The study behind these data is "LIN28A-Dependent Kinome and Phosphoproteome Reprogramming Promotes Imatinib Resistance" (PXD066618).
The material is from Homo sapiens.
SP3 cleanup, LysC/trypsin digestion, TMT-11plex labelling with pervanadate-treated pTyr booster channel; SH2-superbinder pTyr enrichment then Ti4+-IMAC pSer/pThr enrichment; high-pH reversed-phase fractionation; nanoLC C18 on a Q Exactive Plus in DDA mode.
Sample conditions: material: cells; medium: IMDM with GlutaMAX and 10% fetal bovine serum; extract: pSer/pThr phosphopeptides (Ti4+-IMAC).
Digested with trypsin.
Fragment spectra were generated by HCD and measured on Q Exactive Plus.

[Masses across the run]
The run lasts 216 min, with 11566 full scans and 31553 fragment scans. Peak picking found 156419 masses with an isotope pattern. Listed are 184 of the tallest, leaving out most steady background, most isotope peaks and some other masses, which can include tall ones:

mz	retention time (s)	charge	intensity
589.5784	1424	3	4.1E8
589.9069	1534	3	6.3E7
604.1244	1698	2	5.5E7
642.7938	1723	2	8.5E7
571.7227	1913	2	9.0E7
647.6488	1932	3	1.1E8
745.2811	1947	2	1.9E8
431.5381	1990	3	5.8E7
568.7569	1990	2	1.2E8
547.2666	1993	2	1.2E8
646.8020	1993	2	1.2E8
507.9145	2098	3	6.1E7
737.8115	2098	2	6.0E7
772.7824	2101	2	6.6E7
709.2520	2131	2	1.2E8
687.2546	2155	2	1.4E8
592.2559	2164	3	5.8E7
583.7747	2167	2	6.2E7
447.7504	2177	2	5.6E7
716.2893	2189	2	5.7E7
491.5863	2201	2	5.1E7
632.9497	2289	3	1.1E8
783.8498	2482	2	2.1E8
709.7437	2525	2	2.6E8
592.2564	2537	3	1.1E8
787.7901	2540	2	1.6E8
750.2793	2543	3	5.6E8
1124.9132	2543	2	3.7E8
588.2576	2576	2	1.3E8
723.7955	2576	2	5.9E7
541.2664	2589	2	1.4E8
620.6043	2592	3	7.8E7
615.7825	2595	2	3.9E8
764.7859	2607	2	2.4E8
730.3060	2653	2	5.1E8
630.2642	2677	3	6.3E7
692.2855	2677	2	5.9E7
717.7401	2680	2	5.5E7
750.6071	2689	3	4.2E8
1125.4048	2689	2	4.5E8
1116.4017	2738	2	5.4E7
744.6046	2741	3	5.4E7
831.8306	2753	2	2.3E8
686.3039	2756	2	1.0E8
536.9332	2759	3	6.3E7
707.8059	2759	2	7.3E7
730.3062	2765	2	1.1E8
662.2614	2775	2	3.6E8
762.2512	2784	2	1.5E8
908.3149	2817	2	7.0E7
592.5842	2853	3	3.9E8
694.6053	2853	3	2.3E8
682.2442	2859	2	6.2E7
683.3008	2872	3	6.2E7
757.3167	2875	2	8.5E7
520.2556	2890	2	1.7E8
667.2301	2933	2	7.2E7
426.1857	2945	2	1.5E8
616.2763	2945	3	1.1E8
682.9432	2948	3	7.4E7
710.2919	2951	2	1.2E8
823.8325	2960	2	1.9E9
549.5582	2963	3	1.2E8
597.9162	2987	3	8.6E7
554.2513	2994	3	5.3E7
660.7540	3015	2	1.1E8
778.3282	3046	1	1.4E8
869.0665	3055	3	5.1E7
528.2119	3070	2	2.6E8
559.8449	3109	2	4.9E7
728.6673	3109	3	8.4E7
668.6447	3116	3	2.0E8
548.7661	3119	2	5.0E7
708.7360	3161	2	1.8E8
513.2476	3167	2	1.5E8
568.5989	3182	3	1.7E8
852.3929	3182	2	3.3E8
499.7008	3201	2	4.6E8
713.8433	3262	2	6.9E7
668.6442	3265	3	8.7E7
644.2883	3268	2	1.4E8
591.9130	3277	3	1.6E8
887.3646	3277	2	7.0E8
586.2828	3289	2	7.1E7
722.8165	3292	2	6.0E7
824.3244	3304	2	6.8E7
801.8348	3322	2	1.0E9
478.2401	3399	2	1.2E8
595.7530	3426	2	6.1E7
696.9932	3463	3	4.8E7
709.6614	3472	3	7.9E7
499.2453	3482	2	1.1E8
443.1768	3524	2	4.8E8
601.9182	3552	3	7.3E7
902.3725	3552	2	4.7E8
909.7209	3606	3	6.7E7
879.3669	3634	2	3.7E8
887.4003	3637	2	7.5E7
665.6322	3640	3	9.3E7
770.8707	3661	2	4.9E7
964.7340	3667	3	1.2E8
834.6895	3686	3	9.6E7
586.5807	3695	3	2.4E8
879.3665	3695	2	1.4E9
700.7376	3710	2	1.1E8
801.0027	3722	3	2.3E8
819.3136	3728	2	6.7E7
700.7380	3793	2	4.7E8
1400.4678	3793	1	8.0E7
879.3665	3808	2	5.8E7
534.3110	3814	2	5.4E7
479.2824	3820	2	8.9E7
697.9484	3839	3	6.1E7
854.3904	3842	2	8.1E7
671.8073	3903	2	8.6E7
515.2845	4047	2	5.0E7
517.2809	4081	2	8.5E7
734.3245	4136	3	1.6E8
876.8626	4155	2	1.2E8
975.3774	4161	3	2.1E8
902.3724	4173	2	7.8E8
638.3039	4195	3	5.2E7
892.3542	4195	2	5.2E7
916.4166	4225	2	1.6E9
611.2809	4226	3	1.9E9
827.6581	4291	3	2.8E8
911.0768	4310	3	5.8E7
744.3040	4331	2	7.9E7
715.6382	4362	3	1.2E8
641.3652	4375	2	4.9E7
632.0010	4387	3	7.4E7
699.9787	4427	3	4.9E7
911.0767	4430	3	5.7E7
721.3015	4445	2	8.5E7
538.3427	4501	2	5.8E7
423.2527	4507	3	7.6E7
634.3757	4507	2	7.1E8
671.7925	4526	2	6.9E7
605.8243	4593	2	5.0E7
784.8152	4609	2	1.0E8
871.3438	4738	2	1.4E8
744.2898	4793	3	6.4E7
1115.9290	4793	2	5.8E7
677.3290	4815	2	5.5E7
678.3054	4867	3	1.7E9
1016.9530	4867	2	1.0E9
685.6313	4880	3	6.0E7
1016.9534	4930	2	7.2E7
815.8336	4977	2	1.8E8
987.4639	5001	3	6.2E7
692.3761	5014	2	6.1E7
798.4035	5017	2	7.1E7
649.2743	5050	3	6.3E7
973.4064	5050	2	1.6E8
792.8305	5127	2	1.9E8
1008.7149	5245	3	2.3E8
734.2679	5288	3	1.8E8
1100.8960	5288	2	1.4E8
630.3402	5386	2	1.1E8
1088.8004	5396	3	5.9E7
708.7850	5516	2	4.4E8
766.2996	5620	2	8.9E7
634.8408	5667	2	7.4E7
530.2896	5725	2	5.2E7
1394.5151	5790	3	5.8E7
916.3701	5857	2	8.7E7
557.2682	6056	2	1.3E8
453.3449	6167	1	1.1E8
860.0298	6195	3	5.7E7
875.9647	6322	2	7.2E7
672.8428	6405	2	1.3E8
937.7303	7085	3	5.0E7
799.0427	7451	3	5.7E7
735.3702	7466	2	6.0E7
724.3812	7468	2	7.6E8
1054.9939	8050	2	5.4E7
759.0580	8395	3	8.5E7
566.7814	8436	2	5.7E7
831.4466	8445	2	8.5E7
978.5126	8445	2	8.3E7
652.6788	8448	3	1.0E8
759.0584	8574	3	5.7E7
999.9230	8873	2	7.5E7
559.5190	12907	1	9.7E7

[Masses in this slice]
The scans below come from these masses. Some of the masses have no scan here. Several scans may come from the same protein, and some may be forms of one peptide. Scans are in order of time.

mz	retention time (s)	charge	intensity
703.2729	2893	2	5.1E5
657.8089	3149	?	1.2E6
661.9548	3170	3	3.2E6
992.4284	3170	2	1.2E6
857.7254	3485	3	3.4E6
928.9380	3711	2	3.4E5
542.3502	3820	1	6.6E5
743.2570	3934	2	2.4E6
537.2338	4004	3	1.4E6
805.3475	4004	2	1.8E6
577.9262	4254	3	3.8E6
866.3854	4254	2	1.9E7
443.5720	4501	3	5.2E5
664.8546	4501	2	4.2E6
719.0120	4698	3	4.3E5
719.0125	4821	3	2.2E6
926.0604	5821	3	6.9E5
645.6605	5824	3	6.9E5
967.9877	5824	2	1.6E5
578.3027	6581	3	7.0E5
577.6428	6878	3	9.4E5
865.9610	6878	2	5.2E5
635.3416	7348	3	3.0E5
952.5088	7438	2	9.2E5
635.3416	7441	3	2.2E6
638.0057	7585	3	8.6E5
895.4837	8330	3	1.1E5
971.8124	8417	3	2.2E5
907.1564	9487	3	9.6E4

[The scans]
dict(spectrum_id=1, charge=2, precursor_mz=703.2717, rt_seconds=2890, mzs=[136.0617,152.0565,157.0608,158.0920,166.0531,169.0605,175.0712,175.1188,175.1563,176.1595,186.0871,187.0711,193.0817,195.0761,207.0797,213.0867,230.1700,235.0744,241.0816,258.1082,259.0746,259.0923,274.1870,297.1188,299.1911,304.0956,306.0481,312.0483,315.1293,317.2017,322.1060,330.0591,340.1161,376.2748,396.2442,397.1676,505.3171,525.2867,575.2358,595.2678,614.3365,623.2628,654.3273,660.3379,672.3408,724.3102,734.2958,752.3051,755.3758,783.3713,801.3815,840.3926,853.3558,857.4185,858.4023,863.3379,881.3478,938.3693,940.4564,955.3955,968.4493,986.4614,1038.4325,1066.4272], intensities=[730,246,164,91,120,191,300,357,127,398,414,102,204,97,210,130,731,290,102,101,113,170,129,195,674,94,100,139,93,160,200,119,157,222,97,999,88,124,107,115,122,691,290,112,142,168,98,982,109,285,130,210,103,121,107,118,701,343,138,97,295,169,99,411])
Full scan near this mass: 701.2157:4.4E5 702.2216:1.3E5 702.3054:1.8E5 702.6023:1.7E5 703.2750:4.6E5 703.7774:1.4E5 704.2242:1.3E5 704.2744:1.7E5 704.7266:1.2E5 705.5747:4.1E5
Proposed peptides:
#1 [TMT6plex]-S[Phospho]PEEEGQM[Oxidation]SS (prob. 99%)
Fragment annotation:
- y2, 193.08
- y3, 340.12
- b1, 397.17
- b3, 623.26
- b4, 752.31
- b5, 881.35
- b6, 938.37
- b7, 1066.43
- y2-H2O, 175.07
- y3-H2O, 322.11
- b2-H3PO4, 396.24
- b3-H3PO4, 525.29
- b4-H3PO4, 654.33
- b4-H2O, 734.30
- b5-H3PO4, 783.37
- b5-H2O, 863.34
- b6-H3PO4, 840.39
- b7-H3PO4, 968.45
- a3, 595.27
- a4, 724.31
- a5, 853.36
- a7, 1038.43
- internal GQ-CO, 158.09
- internal EG-H2O, 169.06
- internal GQ, 186.09
- internal EG, 187.07
- internal M[Oxidation]S-CO, 207.08
- internal M[Oxidation]S, 235.07
- internal EE-H2O, 241.08
- internal EE, 259.09
- internal EGQ-H2O, 297.12
- internal EGQ, 315.13
- whole tag, 230.17

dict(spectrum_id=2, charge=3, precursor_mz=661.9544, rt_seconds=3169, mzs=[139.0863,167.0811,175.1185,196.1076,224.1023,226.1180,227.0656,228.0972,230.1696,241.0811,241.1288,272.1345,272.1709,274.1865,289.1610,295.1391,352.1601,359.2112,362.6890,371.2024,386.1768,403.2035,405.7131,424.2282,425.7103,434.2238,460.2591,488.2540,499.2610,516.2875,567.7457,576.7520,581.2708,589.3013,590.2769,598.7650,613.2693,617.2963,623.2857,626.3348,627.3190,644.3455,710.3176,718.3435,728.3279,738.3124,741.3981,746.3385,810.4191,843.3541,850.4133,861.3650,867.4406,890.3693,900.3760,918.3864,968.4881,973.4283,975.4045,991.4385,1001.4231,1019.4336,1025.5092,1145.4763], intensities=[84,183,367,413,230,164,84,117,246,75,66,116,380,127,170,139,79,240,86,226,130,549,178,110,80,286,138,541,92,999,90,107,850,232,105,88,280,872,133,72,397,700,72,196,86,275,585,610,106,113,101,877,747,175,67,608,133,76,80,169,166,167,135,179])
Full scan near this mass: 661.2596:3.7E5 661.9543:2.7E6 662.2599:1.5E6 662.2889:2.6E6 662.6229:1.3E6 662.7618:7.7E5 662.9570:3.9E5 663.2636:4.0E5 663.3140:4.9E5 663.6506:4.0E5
Proposed peptides:
#1 [TMT6plex]-EEEEDGTGS[Phospho]PQLNNR (prob. 99%)
Fragment annotation:
- y1, 175.12
- y2, 289.16
- y3, 403.20
- y4, 516.29
- y5, 644.35
- y6, 741.40
- y6 2+, 371.20
- b1, 359.21
- b2, 488.25
- b3, 617.30
- b4, 746.34
- b5, 861.37
- b6, 918.39
- b7, 1019.43
- y2-NH3, 272.13
- y3-NH3, 386.18
- y4-NH3, 499.26
- y5-NH3, 627.32
- y6-NH3 2+, 362.69
- y7-H3PO4, 810.42
- y7-H3PO4 2+, 405.71
- y8-H3PO4, 867.44
- y8-H3PO4 2+, 434.22
- y9-H3PO4, 968.49
- y10-H3PO4, 1025.51
- b4-H2O, 728.33
- b5-H2O, 843.35
- b6-H2O, 900.38
- b7-H2O, 1001.42
- b9-H3PO4, 1145.48
- a2, 460.26
- a3, 589.30
- a4, 718.34
- a7, 991.44
- internal PQ, 226.12
- whole tag, 230.17

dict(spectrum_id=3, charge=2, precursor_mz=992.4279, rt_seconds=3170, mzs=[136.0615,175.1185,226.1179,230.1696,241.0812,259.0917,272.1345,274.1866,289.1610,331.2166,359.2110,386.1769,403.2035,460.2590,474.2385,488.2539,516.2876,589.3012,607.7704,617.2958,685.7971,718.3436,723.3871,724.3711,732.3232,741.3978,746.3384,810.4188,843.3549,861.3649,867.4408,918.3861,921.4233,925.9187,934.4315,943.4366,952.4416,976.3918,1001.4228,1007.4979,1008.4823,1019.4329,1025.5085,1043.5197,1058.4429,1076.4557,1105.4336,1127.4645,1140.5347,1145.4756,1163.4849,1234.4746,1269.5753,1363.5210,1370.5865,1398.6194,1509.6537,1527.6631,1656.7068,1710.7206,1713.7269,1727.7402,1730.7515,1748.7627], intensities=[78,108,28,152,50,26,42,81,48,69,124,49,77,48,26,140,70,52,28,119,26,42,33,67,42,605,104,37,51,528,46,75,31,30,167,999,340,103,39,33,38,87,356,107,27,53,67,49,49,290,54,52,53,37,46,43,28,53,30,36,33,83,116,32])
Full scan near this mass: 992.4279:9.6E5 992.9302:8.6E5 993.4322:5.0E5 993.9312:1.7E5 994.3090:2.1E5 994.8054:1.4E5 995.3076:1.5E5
The same neutral mass as scan 2, in a different charge state and at about the same time. The peaks in common include scan 2's b5, b6, b7, y1, y2, y3, y4 and y6.
Proposed peptides:
#1 [TMT6plex]-EEEEDGTGS[Phospho]PQLNNR (prob. 99%)
Fragment annotation:
- y1, 175.12
- y2, 289.16
- y3, 403.20
- y4, 516.29
- y6, 741.40
- b1, 359.21
- b2, 488.25
- b3, 617.30
- b4, 746.34
- b5, 861.36
- b6, 918.39
- b7, 1019.43
- b8, 1076.46
- y2-NH3, 272.13
- y3-NH3, 386.18
- y6-NH3, 724.37
- y7-H3PO4, 810.42
- y8-H3PO4, 867.44
- y10-H3PO4, 1025.51
- y11-H3PO4, 1140.53
- y12-H3PO4, 1269.58
- y13-H3PO4, 1398.62
- y14-H3PO4, 1527.66
- b5-H2O, 843.35
- b7-H2O, 1001.42
- b8-H2O, 1058.44
- b9-H3PO4, 1145.48
- b11-H3PO4, 1370.59
- a1, 331.22
- a2, 460.26
- a3, 589.30
- a4, 718.34
- prec-H3PO4 2+, 943.44
- internal PQ, 226.12
- internal EE-H2O, 241.08
- internal EE, 259.09
- whole tag, 230.17

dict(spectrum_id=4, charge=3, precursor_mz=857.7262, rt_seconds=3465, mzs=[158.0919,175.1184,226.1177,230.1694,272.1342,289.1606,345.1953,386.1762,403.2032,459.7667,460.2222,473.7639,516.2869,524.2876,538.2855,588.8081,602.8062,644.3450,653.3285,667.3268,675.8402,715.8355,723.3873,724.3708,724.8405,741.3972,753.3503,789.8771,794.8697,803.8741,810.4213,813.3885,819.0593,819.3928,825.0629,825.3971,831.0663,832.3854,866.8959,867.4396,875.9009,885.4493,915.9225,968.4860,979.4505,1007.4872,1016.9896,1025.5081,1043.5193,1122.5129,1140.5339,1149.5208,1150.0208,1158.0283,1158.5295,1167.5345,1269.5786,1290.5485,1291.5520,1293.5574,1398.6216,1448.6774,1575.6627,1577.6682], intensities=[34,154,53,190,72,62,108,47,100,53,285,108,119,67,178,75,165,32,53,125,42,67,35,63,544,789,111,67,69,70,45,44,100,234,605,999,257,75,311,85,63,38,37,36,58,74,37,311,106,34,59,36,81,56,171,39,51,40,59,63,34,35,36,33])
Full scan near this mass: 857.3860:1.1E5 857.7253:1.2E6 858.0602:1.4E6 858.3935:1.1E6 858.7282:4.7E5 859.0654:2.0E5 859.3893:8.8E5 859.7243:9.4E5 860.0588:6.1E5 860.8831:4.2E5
Against scan 2, this peptide measures about 587.32 Da heavier. Shared peaks include scan 2's y1, y2, y3, y4, y5 and y6. Shifted by that mass: scan 2's b5 to 1448.68 (b8 here).
Proposed peptides:
#1 [TMT6plex]-DDK[TMT6plex]EEEEDGTGS[Phospho]PQLNNR (prob. 98%)
Fragment annotation:
- y1, 175.12
- y2, 289.16
- y3, 403.20
- y4, 516.29
- y5, 644.35
- y6, 741.40
- b1, 345.20
- b2, 460.22
- b4 2+, 473.76
- b5 2+, 538.29
- b6 2+, 602.81
- b7 2+, 667.33
- b8, 1448.68
- b8 2+, 724.84
- b9 2+, 753.35
- b10 2+, 803.87
- b11 2+, 832.39
- y1-NH3, 158.09
- y2-NH3, 272.13
- y3-NH3, 386.18
- y6-NH3, 724.37
- y7-H3PO4, 810.42
- y8-H3PO4, 867.44
- y9-H3PO4, 968.49
- y10-H3PO4, 1025.51
- y11-H3PO4, 1140.53
- y12-H3PO4, 1269.58
- y13-H3PO4, 1398.62
- y16-H3PO4 2+, 1007.49
- b8-H2O 2+, 715.84
- b10-H2O 2+, 794.87
- b12-H3PO4 2+, 866.90
- b14-H3PO4 2+, 979.45
- prec-H3PO4 3+, 825.06
- internal PQ, 226.12
- whole tag, 230.17
- prec-H3PO4 3+ M+1, 825.40

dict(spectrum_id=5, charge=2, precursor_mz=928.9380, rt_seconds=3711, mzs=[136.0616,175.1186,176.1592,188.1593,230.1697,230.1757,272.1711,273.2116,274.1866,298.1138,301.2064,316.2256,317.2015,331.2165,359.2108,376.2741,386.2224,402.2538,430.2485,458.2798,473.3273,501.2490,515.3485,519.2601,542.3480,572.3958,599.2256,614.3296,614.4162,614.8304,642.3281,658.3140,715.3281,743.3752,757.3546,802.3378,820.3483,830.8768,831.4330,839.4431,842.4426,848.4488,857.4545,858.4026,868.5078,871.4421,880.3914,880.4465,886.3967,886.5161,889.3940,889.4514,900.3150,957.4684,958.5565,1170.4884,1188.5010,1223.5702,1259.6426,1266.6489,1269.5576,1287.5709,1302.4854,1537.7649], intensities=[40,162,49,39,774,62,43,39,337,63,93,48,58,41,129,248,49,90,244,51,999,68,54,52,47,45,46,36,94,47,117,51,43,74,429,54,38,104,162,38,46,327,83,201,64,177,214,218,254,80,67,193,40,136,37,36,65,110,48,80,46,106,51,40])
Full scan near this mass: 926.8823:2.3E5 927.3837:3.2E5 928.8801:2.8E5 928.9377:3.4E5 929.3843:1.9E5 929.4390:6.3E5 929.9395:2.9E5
Proposed peptides:
#1 [TMT6plex]-SS[Phospho]DGEDEQQVPK[TMT6plex] (prob. 95%)
Fragment annotation:
- y1, 376.27
- y2, 473.33
- y3, 572.40
- b1, 317.20
- b3, 599.23
- b6, 900.32
- b2-H3PO4, 386.22
- b3-H3PO4, 501.25
- b6-H3PO4, 802.34
- whole tag, 230.17

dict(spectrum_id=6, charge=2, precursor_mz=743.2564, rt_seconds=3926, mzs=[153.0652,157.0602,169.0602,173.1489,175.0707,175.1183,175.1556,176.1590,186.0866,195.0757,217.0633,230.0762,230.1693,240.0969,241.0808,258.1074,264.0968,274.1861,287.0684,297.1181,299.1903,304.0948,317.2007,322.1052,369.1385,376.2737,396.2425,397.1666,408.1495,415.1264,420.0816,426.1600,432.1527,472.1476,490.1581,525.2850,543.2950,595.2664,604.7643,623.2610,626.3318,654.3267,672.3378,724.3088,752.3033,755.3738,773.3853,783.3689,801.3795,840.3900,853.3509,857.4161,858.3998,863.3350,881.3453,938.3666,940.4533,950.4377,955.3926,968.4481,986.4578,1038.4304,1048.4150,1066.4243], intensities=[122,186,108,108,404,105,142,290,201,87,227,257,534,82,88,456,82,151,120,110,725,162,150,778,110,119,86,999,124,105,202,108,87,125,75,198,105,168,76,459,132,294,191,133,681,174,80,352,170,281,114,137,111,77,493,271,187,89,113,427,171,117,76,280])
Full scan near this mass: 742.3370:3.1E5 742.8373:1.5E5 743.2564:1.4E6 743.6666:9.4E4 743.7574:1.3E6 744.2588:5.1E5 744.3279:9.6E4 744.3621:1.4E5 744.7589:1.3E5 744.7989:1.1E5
Relative to scan 1, the neutral mass is about 79.97 Da heavier. Recurring here: scan 1's b1, b3, b4, b5, b6 and b7. Shifted by that mass: scan 1's y3 to 420.08.
Proposed peptides:
#1 [TMT6plex]-S[Phospho]PEEEGQM[Oxidation]S[Phospho]S (prob. 70%)
#2 [TMT6plex]-S[Phospho]PEEEGQM[Oxidation]SS[Phospho] (prob. 30%)
Fragment annotation (first sequence):
- y3, 420.08
- b1, 397.17
- b3, 623.26
- b4, 752.30
- b5, 881.35
- b6, 938.37
- b7, 1066.42
- y2-H3PO4, 175.07
- y3-H3PO4, 322.11
- b2-H3PO4, 396.24
- b3-H3PO4, 525.29
- b4-H3PO4, 654.33
- b5-H3PO4, 783.37
- b5-H2O, 863.34
- b6-H3PO4, 840.39
- b7-H3PO4, 968.45
- b7-H2O, 1048.42
- a3, 595.27
- a4, 724.31
- a5, 853.35
- a7, 1038.43
- internal GQ, 186.09
- whole tag, 230.17

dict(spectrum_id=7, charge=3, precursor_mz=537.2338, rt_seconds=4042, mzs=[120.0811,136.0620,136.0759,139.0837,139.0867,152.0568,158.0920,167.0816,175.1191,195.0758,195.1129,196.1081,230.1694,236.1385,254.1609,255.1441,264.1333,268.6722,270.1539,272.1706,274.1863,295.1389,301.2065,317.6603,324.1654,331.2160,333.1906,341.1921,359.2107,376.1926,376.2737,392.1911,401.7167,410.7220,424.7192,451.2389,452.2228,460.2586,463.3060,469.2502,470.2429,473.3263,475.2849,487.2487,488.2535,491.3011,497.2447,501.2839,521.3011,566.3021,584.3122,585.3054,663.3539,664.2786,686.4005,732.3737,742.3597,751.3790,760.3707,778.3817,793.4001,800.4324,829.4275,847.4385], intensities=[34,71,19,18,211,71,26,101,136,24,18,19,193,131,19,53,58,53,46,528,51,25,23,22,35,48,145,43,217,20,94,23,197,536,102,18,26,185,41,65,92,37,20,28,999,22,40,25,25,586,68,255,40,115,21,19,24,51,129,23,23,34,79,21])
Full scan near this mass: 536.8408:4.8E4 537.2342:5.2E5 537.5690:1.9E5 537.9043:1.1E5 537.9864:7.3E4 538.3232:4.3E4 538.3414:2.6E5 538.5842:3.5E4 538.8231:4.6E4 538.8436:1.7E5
Proposed peptides:
#1 [TMT6plex]-EEPPS[Phospho]PPQS[Phospho]PR (prob. 99%)
Fragment annotation:
- y1, 175.12
- y2, 272.17
- y5, 664.28
- b1, 359.21
- b2, 488.25
- b3, 585.31
- y1-NH3, 158.09
- y2-H2O, 254.16
- y2-NH3, 255.14
- y3-H3PO4, 341.19
- y4-H3PO4, 469.25
- y5-H3PO4, 566.30
- y6-H3PO4, 663.35
- b2-H2O, 470.24
- b5-H3PO4, 751.38
- a1, 331.22
- a2, 460.26
- internal PP, 195.11
- whole tag, 230.17

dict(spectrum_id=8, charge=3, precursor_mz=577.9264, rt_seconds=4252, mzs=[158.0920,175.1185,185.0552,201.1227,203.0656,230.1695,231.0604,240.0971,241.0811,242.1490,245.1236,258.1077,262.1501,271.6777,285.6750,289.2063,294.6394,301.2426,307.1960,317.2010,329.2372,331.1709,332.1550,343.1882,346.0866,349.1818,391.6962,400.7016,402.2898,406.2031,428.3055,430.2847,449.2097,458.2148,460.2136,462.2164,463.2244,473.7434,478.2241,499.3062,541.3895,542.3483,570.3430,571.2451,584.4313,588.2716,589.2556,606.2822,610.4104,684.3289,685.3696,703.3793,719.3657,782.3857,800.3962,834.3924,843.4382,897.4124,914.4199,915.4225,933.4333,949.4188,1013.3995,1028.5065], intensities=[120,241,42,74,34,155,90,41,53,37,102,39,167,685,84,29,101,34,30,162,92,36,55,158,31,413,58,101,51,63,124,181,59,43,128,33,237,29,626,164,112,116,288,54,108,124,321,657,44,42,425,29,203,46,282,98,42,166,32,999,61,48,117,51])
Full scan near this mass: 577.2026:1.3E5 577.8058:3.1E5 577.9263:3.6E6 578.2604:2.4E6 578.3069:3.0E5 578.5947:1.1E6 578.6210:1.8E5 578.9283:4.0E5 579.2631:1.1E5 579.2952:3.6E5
Proposed peptides:
#1 [TMT6plex]-SIS[Phospho]ADDDLQESSR (prob. 99%)
Fragment annotation:
- y1, 175.12
- y2, 262.15
- y3, 349.18
- y4, 478.22
- y5, 606.28
- y6, 719.37
- y7, 834.39
- y8, 949.42
- b1, 317.20
- b2, 430.28
- b7, 1013.40
- y1-NH3, 158.09
- y2-NH3, 245.12
- y3-H2O, 331.17
- y3-NH3, 332.16
- y4-H2O, 460.21
- y5-H2O, 588.27
- y5-NH3, 589.26
- y5-H2O 2+, 294.64
- b3-H3PO4, 499.31
- b4-H3PO4, 570.34
- b5-H3PO4, 685.37
- b6-H3PO4, 800.40
- b7-H3PO4, 915.42
- b8-H3PO4, 1028.51
- a1, 289.21
- a2, 402.29
- internal DD-CO, 203.07
- internal DD, 231.06
- internal QE-H2O, 240.10
- internal LQ, 242.15
- internal QE, 258.11
- internal DDD, 346.09
- whole tag, 230.17

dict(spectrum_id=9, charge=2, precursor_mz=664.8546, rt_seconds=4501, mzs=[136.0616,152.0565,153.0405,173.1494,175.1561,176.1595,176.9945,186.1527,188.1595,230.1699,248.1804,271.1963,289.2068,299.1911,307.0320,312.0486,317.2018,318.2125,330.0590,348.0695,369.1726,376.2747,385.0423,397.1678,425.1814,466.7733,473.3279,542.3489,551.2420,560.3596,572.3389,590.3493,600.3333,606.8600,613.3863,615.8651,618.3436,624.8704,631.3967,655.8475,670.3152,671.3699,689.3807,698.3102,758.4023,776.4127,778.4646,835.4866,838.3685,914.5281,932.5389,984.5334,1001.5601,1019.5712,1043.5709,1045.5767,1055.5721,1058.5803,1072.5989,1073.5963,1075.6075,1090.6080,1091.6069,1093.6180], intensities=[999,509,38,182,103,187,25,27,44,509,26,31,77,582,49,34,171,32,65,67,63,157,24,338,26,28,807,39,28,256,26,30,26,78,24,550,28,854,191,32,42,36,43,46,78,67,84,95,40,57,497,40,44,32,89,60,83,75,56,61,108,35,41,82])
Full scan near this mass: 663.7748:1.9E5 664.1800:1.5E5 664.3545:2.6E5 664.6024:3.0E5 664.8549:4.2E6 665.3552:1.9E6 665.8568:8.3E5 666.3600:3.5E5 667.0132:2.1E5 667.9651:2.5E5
Proposed peptides:
#1 [TMT6plex]-S[Phospho]PGFASPK[TMT6plex] (prob. 99%)
Fragment annotation:
- y1, 376.27
- y2, 473.33
- y3, 560.36
- y4, 631.40
- y5, 778.46
- y6, 835.49
- y7, 932.54
- y7 2+, 466.77
- b1, 397.17
- b3, 551.24
- b4, 698.31
- y3-H2O, 542.35
- y4-H2O, 613.39
- y7-H2O, 914.53
- b4-H3PO4, 600.33
- b5-H3PO4, 671.37
- b6-H3PO4, 758.40
- b6-H2O, 838.37
- a1, 369.17
- a4, 670.32
- prec-H3PO4 2+, 615.87
- prec-H2O 2+, 655.85
- whole tag, 230.17

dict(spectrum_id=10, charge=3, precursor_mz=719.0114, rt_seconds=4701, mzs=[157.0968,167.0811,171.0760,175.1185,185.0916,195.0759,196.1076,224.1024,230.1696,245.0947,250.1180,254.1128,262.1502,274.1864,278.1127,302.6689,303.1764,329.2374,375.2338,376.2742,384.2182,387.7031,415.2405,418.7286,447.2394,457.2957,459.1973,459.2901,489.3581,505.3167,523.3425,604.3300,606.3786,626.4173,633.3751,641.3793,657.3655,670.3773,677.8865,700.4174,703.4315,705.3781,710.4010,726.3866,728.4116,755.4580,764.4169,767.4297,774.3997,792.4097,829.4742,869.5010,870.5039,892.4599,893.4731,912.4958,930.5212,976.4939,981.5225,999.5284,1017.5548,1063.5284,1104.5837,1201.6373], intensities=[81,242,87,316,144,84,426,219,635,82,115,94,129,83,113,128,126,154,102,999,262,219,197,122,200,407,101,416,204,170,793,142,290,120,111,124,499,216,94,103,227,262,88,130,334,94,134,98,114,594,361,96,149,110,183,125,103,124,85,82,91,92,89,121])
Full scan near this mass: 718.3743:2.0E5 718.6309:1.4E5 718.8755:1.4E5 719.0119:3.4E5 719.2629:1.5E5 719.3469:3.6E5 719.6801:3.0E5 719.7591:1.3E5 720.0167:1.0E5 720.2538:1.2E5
Proposed peptides:
#1 [TMT6plex]-VQM[Oxidation]TSPSSTGS[Phospho]PM[Oxidation]FK[TMT6plex] (prob. 99%)
Fragment annotation:
- y1, 376.27
- y2, 523.34
- y3, 670.38
- y4, 767.43
- y4 2+, 384.22
- b1, 329.24
- b2, 457.30
- b3, 604.33
- b4, 705.38
- b5, 792.41
- b7, 976.49
- b8, 1063.53
- y3-CH4SO, 606.38
- y4-CH4SO, 703.43
- y5-H3PO4 2+, 418.73
- y6-H3PO4, 893.47
- y6-H3PO4 2+, 447.24
- b4-CH4SO, 641.38
- b5-CH4SO, 728.41
- b5-H2O, 774.40
- b7-CH4SO, 912.50
- b8-CH4SO, 999.53
- a5, 764.42
- whole tag, 230.17

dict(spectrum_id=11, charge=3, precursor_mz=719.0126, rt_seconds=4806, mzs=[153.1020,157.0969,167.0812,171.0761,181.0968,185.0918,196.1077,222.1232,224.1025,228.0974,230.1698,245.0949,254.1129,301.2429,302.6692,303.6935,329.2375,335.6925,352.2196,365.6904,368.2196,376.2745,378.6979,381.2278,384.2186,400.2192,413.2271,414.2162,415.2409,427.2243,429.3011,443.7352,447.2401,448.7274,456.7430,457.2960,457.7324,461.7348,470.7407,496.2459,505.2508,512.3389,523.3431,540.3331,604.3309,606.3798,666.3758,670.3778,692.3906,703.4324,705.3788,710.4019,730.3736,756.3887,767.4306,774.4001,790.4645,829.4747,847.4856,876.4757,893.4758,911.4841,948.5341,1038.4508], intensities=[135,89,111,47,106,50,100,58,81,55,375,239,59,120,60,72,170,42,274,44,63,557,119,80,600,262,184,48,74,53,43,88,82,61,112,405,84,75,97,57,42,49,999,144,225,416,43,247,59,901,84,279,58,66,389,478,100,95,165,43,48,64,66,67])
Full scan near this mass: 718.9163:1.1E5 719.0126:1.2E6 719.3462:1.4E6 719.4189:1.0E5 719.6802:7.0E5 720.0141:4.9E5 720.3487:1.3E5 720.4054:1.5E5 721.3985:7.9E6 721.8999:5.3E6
The same precursor as scan 10, but 2 min later. A modification may sit on another residue here, which would move the fragments between the two sites. Recurring here: that scan's b2, b3, b4, y1, y2, y3, y4 and y4 2+.
Proposed peptides:
#1 [TMT6plex]-VQM[Oxidation]TS[Phospho]PSSTGSPM[Oxidation]FK[TMT6plex] (prob. 95%)
Fragment annotation:
- y1, 376.27
- y2, 523.34
- y3, 670.38
- y3 2+, 335.69
- y4, 767.43
- y4 2+, 384.22
- y6, 911.48
- b1, 329.24
- b2, 457.30
- b3, 604.33
- b4, 705.38
- y3-CH4SO, 606.38
- y3-CH4SO 2+, 303.69
- y4-CH4SO, 703.43
- y4-CH4SO 2+, 352.22
- y5-CH4SO, 790.46
- y6-CH4SO, 847.49
- y6-H2O, 893.48
- y6-H2O 2+, 447.24
- y7-CH4SO, 948.53
- b3-CH4SO, 540.33
- b5-H3PO4, 774.40
- b7-H2O, 1038.45
- a1, 301.24
- a2, 429.30
- internal PS-CO, 157.10
- internal PS-H2O, 167.08
- internal PS, 185.09
- internal PM[Oxidation], 245.09
- whole tag, 230.17

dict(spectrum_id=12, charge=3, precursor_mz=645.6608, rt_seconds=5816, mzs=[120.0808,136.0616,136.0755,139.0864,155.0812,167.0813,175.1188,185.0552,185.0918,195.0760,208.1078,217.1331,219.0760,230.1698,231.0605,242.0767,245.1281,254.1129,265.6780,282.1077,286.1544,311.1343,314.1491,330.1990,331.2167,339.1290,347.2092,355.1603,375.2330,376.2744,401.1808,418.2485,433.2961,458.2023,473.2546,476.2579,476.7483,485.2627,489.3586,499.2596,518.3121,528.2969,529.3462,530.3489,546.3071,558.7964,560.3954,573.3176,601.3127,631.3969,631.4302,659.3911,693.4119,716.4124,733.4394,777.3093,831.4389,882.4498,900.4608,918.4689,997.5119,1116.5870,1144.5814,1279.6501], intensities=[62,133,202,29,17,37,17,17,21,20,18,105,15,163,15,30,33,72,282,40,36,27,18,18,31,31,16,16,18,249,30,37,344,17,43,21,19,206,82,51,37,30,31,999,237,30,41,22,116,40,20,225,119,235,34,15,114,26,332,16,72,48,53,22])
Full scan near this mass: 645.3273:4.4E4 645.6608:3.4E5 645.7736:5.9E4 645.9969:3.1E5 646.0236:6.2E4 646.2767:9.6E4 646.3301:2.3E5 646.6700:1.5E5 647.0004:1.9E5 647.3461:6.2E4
Proposed peptides:
#1 [TMT6plex]-TSQLGDS[Phospho]PFYPGK[TMT6plex] (prob. 99%)
Fragment annotation:
- y1, 376.27
- y2, 433.30
- y3, 530.35
- y3 2+, 265.68
- y4, 693.41
- y4 2+, 347.21
- b1, 331.22
- b2, 418.25
- b3, 546.31
- b4, 659.39
- b5, 716.41
- b6, 831.44
- b3-H2O, 528.30
- b7-H3PO4, 900.46
- b8-H3PO4, 997.51
- b9-H3PO4, 1144.58
- a3, 518.31
- a4, 631.40
- internal PG, 155.08
- internal PF-CO, 217.13
- internal PF, 245.13
- imm. F, 120.08
- imm. Y, 136.08
- whole tag, 230.17

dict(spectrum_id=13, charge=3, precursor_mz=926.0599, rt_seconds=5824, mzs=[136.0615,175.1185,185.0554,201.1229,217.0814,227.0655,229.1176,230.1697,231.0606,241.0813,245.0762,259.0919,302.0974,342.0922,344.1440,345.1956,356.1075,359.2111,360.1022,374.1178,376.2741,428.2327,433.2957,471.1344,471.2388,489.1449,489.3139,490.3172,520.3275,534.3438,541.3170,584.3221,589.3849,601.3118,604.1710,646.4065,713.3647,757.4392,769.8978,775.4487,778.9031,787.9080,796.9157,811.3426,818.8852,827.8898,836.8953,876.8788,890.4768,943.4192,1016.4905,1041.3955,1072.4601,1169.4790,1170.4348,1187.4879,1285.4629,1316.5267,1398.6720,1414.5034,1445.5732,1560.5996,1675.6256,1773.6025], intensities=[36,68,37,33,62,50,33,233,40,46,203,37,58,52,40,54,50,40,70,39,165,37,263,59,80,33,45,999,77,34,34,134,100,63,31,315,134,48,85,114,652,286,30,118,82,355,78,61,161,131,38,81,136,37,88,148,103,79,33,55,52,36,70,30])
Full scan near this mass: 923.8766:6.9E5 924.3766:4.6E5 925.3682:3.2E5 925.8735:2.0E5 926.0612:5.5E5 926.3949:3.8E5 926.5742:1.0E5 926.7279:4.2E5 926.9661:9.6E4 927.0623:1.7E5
Proposed peptides:
#1 [TMT6plex]-DGS[Phospho]LEDDEDEEDDLDEGVGGK[TMT6plex] (prob. 99%)
Fragment annotation:
- y1, 376.27
- y2, 433.30
- y3, 490.32
- y4, 589.38
- y5, 646.41
- y6, 775.45
- y7, 890.48
- b1, 345.20
- b5, 811.34
- b7, 1041.40
- b8, 1170.43
- b9, 1285.46
- b10, 1414.50
- b13, 1773.60
- y6-H2O, 757.44
- b3-H3PO4, 471.24
- b4-H3PO4, 584.32
- b5-H3PO4, 713.36
- b7-H3PO4, 943.42
- b8-H3PO4, 1072.46
- b9-H3PO4, 1187.49
- b10-H3PO4, 1316.53
- b11-H3PO4, 1445.57
- b12-H3PO4, 1560.60
- b13-H3PO4, 1675.63
- internal DL-CO, 201.12
- internal ED-CO, 217.08
- internal ED-H2O, 227.07
- internal DL, 229.12
- internal DD, 231.06
- internal EE-H2O, 241.08
- internal ED, 245.08
- internal EE, 259.09
- internal DEG, 302.10
- internal EDD-H2O, 342.09
- internal DDL, 344.14
- internal EDE-H2O, 356.11
- internal EDD, 360.10
- internal EDE, 374.12
- internal EDDE, 489.14
- whole tag, 230.17

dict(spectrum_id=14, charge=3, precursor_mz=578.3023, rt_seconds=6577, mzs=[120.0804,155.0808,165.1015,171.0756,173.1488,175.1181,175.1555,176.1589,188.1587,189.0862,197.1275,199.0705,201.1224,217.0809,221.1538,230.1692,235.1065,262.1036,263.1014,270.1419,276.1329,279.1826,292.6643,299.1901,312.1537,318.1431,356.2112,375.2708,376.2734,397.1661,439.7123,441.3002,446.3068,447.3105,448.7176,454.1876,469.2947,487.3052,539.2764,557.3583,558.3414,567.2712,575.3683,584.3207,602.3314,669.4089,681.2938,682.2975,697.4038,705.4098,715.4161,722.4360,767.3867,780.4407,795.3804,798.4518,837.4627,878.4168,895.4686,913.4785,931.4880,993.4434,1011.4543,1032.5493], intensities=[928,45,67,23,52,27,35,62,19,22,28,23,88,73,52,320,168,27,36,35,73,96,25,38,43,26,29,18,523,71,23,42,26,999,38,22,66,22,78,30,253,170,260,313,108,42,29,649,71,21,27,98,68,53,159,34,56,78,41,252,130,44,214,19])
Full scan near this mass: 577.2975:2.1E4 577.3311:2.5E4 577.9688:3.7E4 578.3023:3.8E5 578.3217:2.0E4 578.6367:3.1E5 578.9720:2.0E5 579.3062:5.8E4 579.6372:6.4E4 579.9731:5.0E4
Proposed peptides:
#1 [TMT6plex]-S[Phospho]GIDITDFQAK[TMT6plex] (prob. 99%)
Fragment annotation:
- y1, 376.27
- y2, 447.31
- y3, 575.37
- y4, 722.44
- y5, 837.46
- b1, 397.17
- b2, 454.19
- b3, 567.27
- b4, 682.30
- b5, 795.38
- b7, 1011.45
- y3-H2O, 557.36
- y3-NH3, 558.34
- y4-NH3, 705.41
- b2-H3PO4, 356.21
- b3-H3PO4, 469.29
- b4-H3PO4, 584.32
- b5-H3PO4, 697.40
- b6-H3PO4, 798.45
- b6-H2O, 878.42
- b7-H3PO4, 913.48
- b7-H2O, 993.44
- a3, 539.28
- a5, 767.39
- internal TD-CO, 189.09
- internal TD-H2O, 199.07
- internal TD, 217.08
- internal DF-CO, 235.11
- internal DF, 263.10
- internal FQ, 276.13
- imm. F, 120.08
- whole tag, 230.17

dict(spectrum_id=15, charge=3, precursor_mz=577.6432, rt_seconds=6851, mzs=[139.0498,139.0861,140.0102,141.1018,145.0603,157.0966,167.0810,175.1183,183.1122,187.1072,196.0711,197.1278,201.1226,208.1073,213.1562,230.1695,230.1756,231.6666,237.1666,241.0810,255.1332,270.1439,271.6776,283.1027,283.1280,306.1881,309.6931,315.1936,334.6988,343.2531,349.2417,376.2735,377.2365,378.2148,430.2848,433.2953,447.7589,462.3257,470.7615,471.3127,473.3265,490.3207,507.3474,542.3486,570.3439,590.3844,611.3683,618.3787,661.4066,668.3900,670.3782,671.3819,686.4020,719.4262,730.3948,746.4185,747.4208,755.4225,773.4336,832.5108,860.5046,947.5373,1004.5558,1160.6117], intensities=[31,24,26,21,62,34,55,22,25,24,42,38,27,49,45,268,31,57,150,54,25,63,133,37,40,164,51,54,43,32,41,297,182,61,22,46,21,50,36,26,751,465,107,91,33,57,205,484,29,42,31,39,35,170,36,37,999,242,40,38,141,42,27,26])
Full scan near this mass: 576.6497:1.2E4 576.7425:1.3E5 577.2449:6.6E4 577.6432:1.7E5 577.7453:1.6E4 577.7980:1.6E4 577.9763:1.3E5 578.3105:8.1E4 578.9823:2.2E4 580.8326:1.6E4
Proposed peptides:
#1 [TMT6plex]-FIQELSGSS[Phospho]PK[TMT6plex] (prob. 98%)
Fragment annotation:
- y1, 376.27
- y2, 473.33
- y2 2+, 237.17
- b1, 377.24
- b2, 490.32
- b3, 618.38
- b4, 747.42
- b5, 860.50
- b6, 947.54
- b7, 1004.56
- y3-H3PO4, 542.35
- y3-H3PO4 2+, 271.68
- y4-H3PO4 2+, 315.19
- y5-H3PO4, 686.40
- y6-H3PO4, 773.43
- b4-NH3, 730.39
- b9-H3PO4, 1160.61
- a1, 349.24
- a2, 462.33
- a3, 590.38
- a4, 719.43
- a5, 832.51
- internal SG, 145.06
- internal LS-H2O, 183.11
- internal LS, 201.12
- whole tag, 230.17

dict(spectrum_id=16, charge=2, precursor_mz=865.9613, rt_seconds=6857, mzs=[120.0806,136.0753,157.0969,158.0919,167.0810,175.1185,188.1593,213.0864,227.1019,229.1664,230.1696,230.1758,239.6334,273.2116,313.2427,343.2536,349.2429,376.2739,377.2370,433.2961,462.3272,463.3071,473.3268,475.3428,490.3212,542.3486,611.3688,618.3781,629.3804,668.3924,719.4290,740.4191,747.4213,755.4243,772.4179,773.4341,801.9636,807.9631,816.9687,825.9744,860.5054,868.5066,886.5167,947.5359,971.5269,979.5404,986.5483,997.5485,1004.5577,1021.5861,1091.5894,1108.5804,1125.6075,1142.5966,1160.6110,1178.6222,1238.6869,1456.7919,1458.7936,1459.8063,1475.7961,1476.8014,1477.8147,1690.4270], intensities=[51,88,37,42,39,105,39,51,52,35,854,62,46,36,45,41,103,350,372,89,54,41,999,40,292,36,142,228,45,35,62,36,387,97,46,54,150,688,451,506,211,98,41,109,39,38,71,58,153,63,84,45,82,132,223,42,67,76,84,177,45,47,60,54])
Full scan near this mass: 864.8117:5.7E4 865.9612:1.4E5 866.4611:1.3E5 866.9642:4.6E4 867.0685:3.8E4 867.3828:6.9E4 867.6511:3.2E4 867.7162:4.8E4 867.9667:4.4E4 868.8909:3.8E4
The same neutral mass as scan 15, at another charge and at about the same time. Shared peaks include scan 15's b2, b3, b4, b5, b6, b7, y1 and y2.
Proposed peptides:
#1 [TMT6plex]-FIQELSGSS[Phospho]PK[TMT6plex] (prob. 99%)
Fragment annotation:
- y1, 376.27
- y2, 473.33
- b1, 377.24
- b2, 490.32
- b3, 618.38
- b4, 747.42
- b5, 860.51
- b6, 947.54
- b7, 1004.56
- b8, 1091.59
- y3-H3PO4, 542.35
- y4-H3PO4, 629.38
- y6-H3PO4, 773.43
- y7-H3PO4, 886.52
- b7-H2O, 986.55
- b9-H3PO4, 1160.61
- a1, 349.24
- a2, 462.33
- a4, 719.43
- prec-H3PO4 2+, 816.97
- imm. F, 120.08
- whole tag, 230.17

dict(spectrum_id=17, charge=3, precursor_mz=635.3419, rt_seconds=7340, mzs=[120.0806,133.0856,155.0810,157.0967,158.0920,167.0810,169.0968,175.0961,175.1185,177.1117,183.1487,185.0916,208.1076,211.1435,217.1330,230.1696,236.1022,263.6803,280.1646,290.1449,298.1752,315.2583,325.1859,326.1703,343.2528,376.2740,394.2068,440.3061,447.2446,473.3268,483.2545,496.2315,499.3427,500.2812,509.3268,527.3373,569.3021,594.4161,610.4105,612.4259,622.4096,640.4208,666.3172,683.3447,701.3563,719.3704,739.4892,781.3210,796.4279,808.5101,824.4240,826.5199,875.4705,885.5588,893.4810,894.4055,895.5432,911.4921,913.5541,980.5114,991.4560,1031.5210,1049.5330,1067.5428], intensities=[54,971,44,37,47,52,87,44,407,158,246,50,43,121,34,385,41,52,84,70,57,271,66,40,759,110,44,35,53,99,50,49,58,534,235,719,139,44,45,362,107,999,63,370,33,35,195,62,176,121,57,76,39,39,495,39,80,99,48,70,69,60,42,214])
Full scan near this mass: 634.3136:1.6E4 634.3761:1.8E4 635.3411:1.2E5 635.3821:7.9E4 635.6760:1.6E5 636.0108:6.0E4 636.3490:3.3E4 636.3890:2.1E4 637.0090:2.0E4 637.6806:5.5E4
Proposed peptides:
#1 [TMT6plex]-IPSIVSSPLNS[Phospho]PLDR (prob. 99%)
Fragment annotation:
- y1, 175.12
- y2, 290.14
- y4, 500.28
- y6, 781.32
- y7, 894.41
- y8, 991.46
- y8 2+, 496.23
- b1, 343.25
- b2, 440.31
- b3, 527.34
- b4, 640.42
- b5, 739.49
- b6, 826.52
- b7, 913.55
- y1-NH3, 158.09
- y4-NH3, 483.25
- y5-H3PO4, 569.30
- y6-H3PO4, 683.34
- y7-H3PO4, 796.43
- y8-H3PO4, 893.48
- y8-H3PO4 2+, 447.24
- y9-H3PO4, 980.51
- y10-H3PO4, 1067.54
- b3-H2O, 509.33
- b4-H2O, 622.41
- b6-H2O, 808.51
- b7-H2O, 895.54
- a1, 315.26
- a3, 499.34
- a4, 612.43
- a7, 885.56
- internal PS-CO, 157.10
- internal PS-H2O, 167.08
- internal PL-CO, 183.15
- internal PS, 185.09
- internal PL, 211.14
- internal PSI-H2O, 280.16
- internal PSI, 298.18
- internal PLN, 325.19
- internal PLD, 326.17
- whole tag, 230.17

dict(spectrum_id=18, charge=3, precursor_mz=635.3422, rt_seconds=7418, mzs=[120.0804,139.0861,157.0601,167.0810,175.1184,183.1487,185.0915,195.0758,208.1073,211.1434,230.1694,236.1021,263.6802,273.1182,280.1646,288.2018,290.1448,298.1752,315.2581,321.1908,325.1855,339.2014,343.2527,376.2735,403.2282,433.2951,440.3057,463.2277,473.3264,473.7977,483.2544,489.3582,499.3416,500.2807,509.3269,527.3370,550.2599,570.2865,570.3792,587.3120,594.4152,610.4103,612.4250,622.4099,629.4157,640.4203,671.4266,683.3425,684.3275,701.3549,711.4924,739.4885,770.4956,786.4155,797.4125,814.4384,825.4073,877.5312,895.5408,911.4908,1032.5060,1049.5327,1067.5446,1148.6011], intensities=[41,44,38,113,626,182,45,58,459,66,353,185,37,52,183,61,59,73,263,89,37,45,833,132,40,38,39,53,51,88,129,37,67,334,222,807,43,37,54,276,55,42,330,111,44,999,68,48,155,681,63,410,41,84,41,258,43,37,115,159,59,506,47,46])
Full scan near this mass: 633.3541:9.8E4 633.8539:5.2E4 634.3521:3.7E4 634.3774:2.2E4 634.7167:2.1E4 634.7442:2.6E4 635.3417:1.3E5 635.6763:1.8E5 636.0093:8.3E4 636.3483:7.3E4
The same precursor as scan 17. A modification may sit on another residue here, which would move the fragments between the two sites. Recurring here: scan 17's b1, b2, b3, b4, b5, y1, y2 and y4.
Proposed peptides:
#1 [TMT6plex]-IPSIVSS[Phospho]PLNSPLDR (prob. 80%)
#2 [TMT6plex]-IPSIVS[Phospho]SPLNSPLDR (prob. 15%)
Fragment annotation (first sequence):
- y1, 175.12
- y2, 290.14
- y3, 403.23
- y4, 500.28
- y5, 587.31
- y6, 701.35
- y7, 814.44
- y8, 911.49
- b1, 343.25
- b2, 440.31
- b3, 527.34
- b4, 640.42
- b5, 739.49
- y2-NH3, 273.12
- y4-NH3, 483.25
- y5-NH3, 570.29
- y6-H2O, 683.34
- y6-NH3, 684.33
- y7-NH3, 797.41
- y10-H3PO4, 1067.54
- b3-H2O, 509.33
- b4-H2O, 622.41
- b7-H3PO4, 895.54
- a1, 315.26
- a3, 499.34
- a4, 612.43
- a5, 711.49
- internal PS-H2O, 167.08
- internal PL-CO, 183.15
- internal PS, 185.09
- internal PL, 211.14
- internal PSI-H2O, 280.16
- internal PSI, 298.18
- internal PLN, 325.19
- whole tag, 230.17

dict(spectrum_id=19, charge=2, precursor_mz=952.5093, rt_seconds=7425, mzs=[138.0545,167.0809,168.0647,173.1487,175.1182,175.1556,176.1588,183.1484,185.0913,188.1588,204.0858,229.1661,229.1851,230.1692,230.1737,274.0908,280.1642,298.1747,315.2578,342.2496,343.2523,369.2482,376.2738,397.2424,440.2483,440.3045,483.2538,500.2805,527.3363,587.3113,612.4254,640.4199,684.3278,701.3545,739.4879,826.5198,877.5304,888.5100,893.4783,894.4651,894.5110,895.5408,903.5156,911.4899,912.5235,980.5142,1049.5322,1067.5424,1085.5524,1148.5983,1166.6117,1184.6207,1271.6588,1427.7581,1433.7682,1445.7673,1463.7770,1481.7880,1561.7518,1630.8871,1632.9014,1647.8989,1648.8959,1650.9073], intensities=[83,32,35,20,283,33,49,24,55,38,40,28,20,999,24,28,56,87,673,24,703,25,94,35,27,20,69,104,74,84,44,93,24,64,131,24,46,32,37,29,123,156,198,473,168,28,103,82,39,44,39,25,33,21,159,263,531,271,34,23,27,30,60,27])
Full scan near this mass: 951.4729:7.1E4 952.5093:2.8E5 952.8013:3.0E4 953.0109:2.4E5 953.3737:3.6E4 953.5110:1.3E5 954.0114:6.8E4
The same neutral mass as scan 17, in a different charge state. A modification may sit on another residue here, which would move the fragments between the two sites. Recurring here: that scan's b1, b2, b3, b4, b5, b6, y1 and y4.
Proposed peptides:
#1 [TMT6plex]-IPSIVSS[Phospho]PLNSPLDR (prob. 99%)
Fragment annotation:
- y1, 175.12
- y4, 500.28
- y5, 587.31
- y6, 701.35
- y8, 911.49
- y14, 1561.75
- b1, 343.25
- b2, 440.30
- b3, 527.34
- b4, 640.42
- b5, 739.49
- b6, 826.52
- y4-NH3, 483.25
- y6-NH3, 684.33
- y8-H2O, 893.48
- y8-NH3, 894.47
- y9-H3PO4, 980.51
- y10-H3PO4, 1067.54
- y11-H3PO4, 1166.61
- y14-H3PO4, 1463.78
- b7-H3PO4, 895.54
- a1, 315.26
- a4, 612.43
- prec-H3PO4 2+, 903.52
- internal PS-H2O, 167.08
- internal PS, 185.09
- internal PSI-H2O, 280.16
- internal PSI, 298.17
- internal PSIV, 397.24
- whole tag, 230.17

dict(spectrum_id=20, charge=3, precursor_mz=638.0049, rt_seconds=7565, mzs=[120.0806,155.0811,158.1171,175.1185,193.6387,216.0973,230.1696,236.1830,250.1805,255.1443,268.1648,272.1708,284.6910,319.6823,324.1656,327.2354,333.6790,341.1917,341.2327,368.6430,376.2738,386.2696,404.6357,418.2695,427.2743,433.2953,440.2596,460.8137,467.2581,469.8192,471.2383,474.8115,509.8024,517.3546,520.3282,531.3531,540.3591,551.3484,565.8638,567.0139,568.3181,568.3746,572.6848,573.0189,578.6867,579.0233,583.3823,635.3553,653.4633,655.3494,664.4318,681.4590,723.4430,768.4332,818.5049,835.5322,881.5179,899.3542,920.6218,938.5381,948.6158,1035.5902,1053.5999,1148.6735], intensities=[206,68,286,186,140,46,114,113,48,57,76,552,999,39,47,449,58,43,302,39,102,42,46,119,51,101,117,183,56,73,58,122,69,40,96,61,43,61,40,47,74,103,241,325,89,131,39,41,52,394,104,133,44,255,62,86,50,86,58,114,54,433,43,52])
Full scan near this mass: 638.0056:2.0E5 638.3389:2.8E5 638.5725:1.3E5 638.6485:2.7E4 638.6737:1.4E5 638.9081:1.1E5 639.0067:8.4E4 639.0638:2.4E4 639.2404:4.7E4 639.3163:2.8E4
Proposed peptides:
#1 [TMT6plex]-RLS[Phospho]LPGLLSQVS[Phospho]PR (prob. 99%)
Fragment annotation:
- y1, 175.12
- y2, 272.17
- b1, 386.27
- b1 2+, 193.64
- b2 2+, 250.18
- b3 2+, 333.68
- b6 2+, 467.26
- y2-NH3, 255.14
- y3-H3PO4, 341.19
- y4-H3PO4, 440.26
- y5-H3PO4, 568.32
- y6-H3PO4, 655.35
- y7-H3PO4, 768.43
- y8-H3PO4, 881.52
- y9-H3PO4, 938.54
- y10-H3PO4, 1035.59
- y11-H3PO4, 1148.67
- b3-H3PO4, 568.37
- b3-H3PO4 2+, 284.69
- b4-H3PO4, 681.46
- b4-H3PO4 2+, 341.23
- b6-H3PO4, 835.53
- b6-H3PO4 2+, 418.27
- b7-H3PO4, 948.62
- b7-H3PO4 2+, 474.81
- b8-H3PO4 2+, 531.35
- internal PG, 155.08
- internal SQ, 216.10
- internal LPG, 268.16
- whole tag, 230.17

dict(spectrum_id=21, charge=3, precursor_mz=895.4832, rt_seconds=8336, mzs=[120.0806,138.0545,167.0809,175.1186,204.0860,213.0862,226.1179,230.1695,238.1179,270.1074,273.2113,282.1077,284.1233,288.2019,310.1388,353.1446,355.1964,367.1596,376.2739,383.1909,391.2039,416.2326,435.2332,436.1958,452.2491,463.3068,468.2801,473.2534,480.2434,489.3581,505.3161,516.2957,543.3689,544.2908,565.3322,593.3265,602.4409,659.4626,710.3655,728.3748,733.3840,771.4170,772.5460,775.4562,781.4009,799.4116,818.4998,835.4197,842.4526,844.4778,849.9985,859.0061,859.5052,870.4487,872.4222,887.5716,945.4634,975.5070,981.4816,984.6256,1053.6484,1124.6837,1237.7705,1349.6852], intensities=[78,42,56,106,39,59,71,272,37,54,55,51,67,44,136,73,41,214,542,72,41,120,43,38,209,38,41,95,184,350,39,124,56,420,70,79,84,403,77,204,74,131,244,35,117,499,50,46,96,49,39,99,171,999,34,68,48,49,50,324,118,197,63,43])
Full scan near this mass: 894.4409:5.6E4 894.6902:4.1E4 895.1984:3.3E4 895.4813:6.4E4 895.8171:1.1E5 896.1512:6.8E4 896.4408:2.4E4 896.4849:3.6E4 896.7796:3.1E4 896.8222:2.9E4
Proposed peptides:
#1 [TMT6plex]-ADGAPSAAPPDGLLAS[Phospho]PDLGLLK[TMT6plex] (prob. 99%)
Fragment annotation:
- y1, 376.27
- y2, 489.36
- y3, 602.44
- y4, 659.46
- y5, 772.55
- y6, 887.57
- y7, 984.63
- b2, 416.23
- b3, 473.25
- b4, 544.29
- b6, 728.37
- b7, 799.41
- b8, 870.45
- b13, 1349.69
- y8-H3PO4, 1053.65
- y9-H3PO4, 1124.68
- y10-H3PO4, 1237.77
- y15-H3PO4 2+, 859.01
- b6-H2O, 710.37
- b7-H2O, 781.40
- a1, 273.21
- a4, 516.30
- a7, 771.42
- a8, 842.45
- internal PD, 213.09
- internal GAP, 226.12
- internal PDG, 270.11
- internal PPD, 310.14
- internal PPDG, 367.16
- internal PDGL, 383.19
- internal PPDGL, 480.24
- internal PPDGLL, 593.33
- whole tag, 230.17
- y15-H3PO4 2+ M+1, 859.51

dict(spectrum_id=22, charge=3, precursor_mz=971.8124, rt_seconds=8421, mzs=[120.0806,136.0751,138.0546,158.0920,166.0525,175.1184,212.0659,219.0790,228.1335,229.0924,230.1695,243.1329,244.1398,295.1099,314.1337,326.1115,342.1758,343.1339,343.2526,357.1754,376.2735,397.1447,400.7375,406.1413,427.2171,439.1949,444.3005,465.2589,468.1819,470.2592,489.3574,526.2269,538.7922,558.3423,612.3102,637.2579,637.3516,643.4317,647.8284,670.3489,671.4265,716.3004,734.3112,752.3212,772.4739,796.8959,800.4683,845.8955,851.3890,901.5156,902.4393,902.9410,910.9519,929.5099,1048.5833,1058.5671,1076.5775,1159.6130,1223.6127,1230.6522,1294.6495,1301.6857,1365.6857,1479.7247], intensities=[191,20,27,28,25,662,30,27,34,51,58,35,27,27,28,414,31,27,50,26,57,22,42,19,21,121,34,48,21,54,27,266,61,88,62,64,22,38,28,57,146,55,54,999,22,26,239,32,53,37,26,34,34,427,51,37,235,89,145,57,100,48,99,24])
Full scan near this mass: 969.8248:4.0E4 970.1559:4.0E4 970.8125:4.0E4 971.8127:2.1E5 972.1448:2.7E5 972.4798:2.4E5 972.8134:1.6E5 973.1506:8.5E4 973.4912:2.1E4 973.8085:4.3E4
Proposed peptides:
#1 [TMT6plex]-LTNLEEFM[Oxidation]AANNNLELVPESLC[Trioxidation]R (prob. 90%)
Fragment annotation:
- y1, 175.12
- y2, 326.11
- y3, 439.19
- y4, 526.23
- y6, 752.32
- y7, 851.39
- y15 2+, 845.90
- b1, 343.25
- b2, 444.30
- b3, 558.34
- b4, 671.43
- b5, 800.47
- b6, 929.51
- b7, 1076.58
- b8, 1223.61
- b9, 1294.65
- b10, 1365.69
- b11, 1479.72
- y1-NH3, 158.09
- y5-H2O, 637.26
- y6-H2O, 734.31
- b7-H2O, 1058.57
- b8-CH4SO, 1159.61
- b9-CH4SO, 1230.65
- b10-CH4SO, 1301.69
- a4, 643.43
- a5, 772.47
- a6, 901.52
- a7, 1048.58
- internal M[Oxidation]A, 219.08
- internal NL, 228.13
- internal NN, 229.09
- internal LE, 243.13
- internal FM[Oxidation], 295.11
- internal PES, 314.13
- internal NNL, 342.18
- internal NNN, 343.13
- internal NLE, 357.18
- internal PESL, 427.22
- internal NLEL, 470.26
- imm. F, 120.08
- whole tag, 230.17

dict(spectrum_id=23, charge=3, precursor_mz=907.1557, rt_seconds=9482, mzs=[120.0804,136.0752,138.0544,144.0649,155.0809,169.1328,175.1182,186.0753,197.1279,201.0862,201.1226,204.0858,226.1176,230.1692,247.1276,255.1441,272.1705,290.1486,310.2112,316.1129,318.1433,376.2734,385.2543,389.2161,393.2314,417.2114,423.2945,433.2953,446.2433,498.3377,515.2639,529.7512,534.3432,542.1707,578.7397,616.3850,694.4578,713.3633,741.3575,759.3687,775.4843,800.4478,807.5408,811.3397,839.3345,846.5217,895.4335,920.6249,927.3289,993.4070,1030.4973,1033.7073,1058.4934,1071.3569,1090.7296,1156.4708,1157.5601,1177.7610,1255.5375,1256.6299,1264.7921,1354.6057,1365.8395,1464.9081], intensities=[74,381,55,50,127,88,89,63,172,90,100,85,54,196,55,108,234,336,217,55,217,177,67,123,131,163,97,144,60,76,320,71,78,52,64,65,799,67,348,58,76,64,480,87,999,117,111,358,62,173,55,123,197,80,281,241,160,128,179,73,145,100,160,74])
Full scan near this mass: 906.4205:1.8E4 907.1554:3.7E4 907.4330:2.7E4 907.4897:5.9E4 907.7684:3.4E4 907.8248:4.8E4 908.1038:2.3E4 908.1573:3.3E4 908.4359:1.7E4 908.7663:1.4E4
Proposed peptides:
#1 [TMT6plex]-SES[Phospho]PEPGYVVTSSGLLLPVLLPR (prob. 99%)
Fragment annotation:
- y1, 175.12
- y2, 272.17
- y3, 385.25
- y4, 498.34
- y6, 694.46
- y7, 807.54
- y8, 920.62
- y9, 1033.71
- y10, 1090.73
- y11, 1177.76
- y12, 1264.79
- y13, 1365.84
- y14, 1464.91
- b2, 446.24
- b5, 839.33
- b7, 993.41
- b8, 1156.47
- b9, 1255.54
- b10, 1354.61
- y2-NH3, 255.14
- b3-H3PO4, 515.26
- b5-H3PO4, 741.36
- b7-H3PO4, 895.43
- b8-H3PO4, 1058.49
- b9-H3PO4, 1157.56
- b10-H3PO4, 1256.63
- a5, 811.34
- internal PG, 155.08
- internal PV-CO, 169.13
- internal PV, 197.13
- internal VT, 201.12
- internal LPV, 310.21
- internal PGY, 318.14
- internal PGYV, 417.21
- internal LLPV, 423.29
- imm. Y, 136.08
- whole tag, 230.17

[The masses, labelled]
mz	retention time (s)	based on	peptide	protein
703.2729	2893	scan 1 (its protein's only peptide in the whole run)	[TMT6plex]-S[Phospho]PEEEGQM[Oxidation]SS	SRSF8 (rests on one peptide)
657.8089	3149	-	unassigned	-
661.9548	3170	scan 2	[TMT6plex]-EEEEDGTGS[Phospho]PQLNNR	ARRB1
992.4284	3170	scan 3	[TMT6plex]-EEEEDGTGS[Phospho]PQLNNR	ARRB1
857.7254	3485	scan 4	[TMT6plex]-DDK[TMT6plex]EEEEDGTGS[Phospho]PQLNNR	ARRB1
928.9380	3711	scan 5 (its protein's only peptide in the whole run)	[TMT6plex]-SS[Phospho]DGEDEQQVPK[TMT6plex]	NFIL3 (rests on one peptide)
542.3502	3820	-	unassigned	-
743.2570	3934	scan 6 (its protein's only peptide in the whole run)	[TMT6plex]-S[Phospho]PEEEGQM[Oxidation]S[Phospho]S (site uncertain)	SRSF8 (rests on one peptide)
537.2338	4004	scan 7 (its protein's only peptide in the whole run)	[TMT6plex]-EEPPS[Phospho]PPQS[Phospho]PR	HSF1 (rests on one peptide)
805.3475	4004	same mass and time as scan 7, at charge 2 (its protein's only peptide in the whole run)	[TMT6plex]-EEPPS[Phospho]PPQS[Phospho]PR	HSF1 (rests on one peptide)
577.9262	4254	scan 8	[TMT6plex]-SIS[Phospho]ADDDLQESSR	NELFE
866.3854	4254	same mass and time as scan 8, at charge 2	[TMT6plex]-SIS[Phospho]ADDDLQESSR	NELFE
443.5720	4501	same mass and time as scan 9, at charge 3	[TMT6plex]-S[Phospho]PGFASPK[TMT6plex]	NUP153
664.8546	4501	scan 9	[TMT6plex]-S[Phospho]PGFASPK[TMT6plex]	NUP153
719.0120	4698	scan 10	[TMT6plex]-VQM[Oxidation]TSPSSTGS[Phospho]PM[Oxidation]FK[TMT6plex]	NUP153
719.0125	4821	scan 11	[TMT6plex]-VQM[Oxidation]TS[Phospho]PSSTGSPM[Oxidation]FK[TMT6plex]	NUP153
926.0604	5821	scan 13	[TMT6plex]-DGS[Phospho]LEDDEDEEDDLDEGVGGK[TMT6plex]	GTF3C1
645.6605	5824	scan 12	[TMT6plex]-TSQLGDS[Phospho]PFYPGK[TMT6plex]	NUP153
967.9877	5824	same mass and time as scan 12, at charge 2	[TMT6plex]-TSQLGDS[Phospho]PFYPGK[TMT6plex]	NUP153
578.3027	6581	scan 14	[TMT6plex]-S[Phospho]GIDITDFQAK[TMT6plex]	NUP153
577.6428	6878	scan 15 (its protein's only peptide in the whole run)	[TMT6plex]-FIQELSGSS[Phospho]PK[TMT6plex]	TFAP4 (rests on one peptide)
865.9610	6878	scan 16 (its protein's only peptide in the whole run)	[TMT6plex]-FIQELSGSS[Phospho]PK[TMT6plex]	TFAP4 (rests on one peptide)
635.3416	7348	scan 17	[TMT6plex]-IPSIVSSPLNS[Phospho]PLDR	NUP153
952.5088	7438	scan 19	[TMT6plex]-IPSIVSS[Phospho]PLNSPLDR	NUP153
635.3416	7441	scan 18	[TMT6plex]-IPSIVSS[Phospho]PLNSPLDR (site uncertain)	NUP153
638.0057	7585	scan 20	[TMT6plex]-RLS[Phospho]LPGLLSQVS[Phospho]PR	ALS2
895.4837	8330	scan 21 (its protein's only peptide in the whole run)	[TMT6plex]-ADGAPSAAPPDGLLAS[Phospho]PDLGLLK[TMT6plex]	JUND (rests on one peptide)
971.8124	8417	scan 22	[TMT6plex]-LTNLEEFM[Oxidation]AANNNLELVPESLC[Trioxidation]R	FLII
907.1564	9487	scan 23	[TMT6plex]-SES[Phospho]PEPGYVVTSSGLLLPVLLPR	ALS2

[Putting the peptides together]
- Scans 2, 3 and 4: 2 peptides of Beta-arrestin-1 (ARRB1, P49407). These scans cover residues 401-418 of its 418 residues.
- Scans 9, 10, 11, 12, 14, 17, 18 and 19: 5 peptides of Nuclear pore complex protein Nup153 (NUP153, P49790). These scans cover residues 251-263, 328-353, 512-526 and 614-621 of its 1475 residues.
- Scans 20 and 23: 2 peptides of Alsin (ALS2, Q96Q42). These scans cover residues 481-494 and 1462-1484 of its 1657 residues.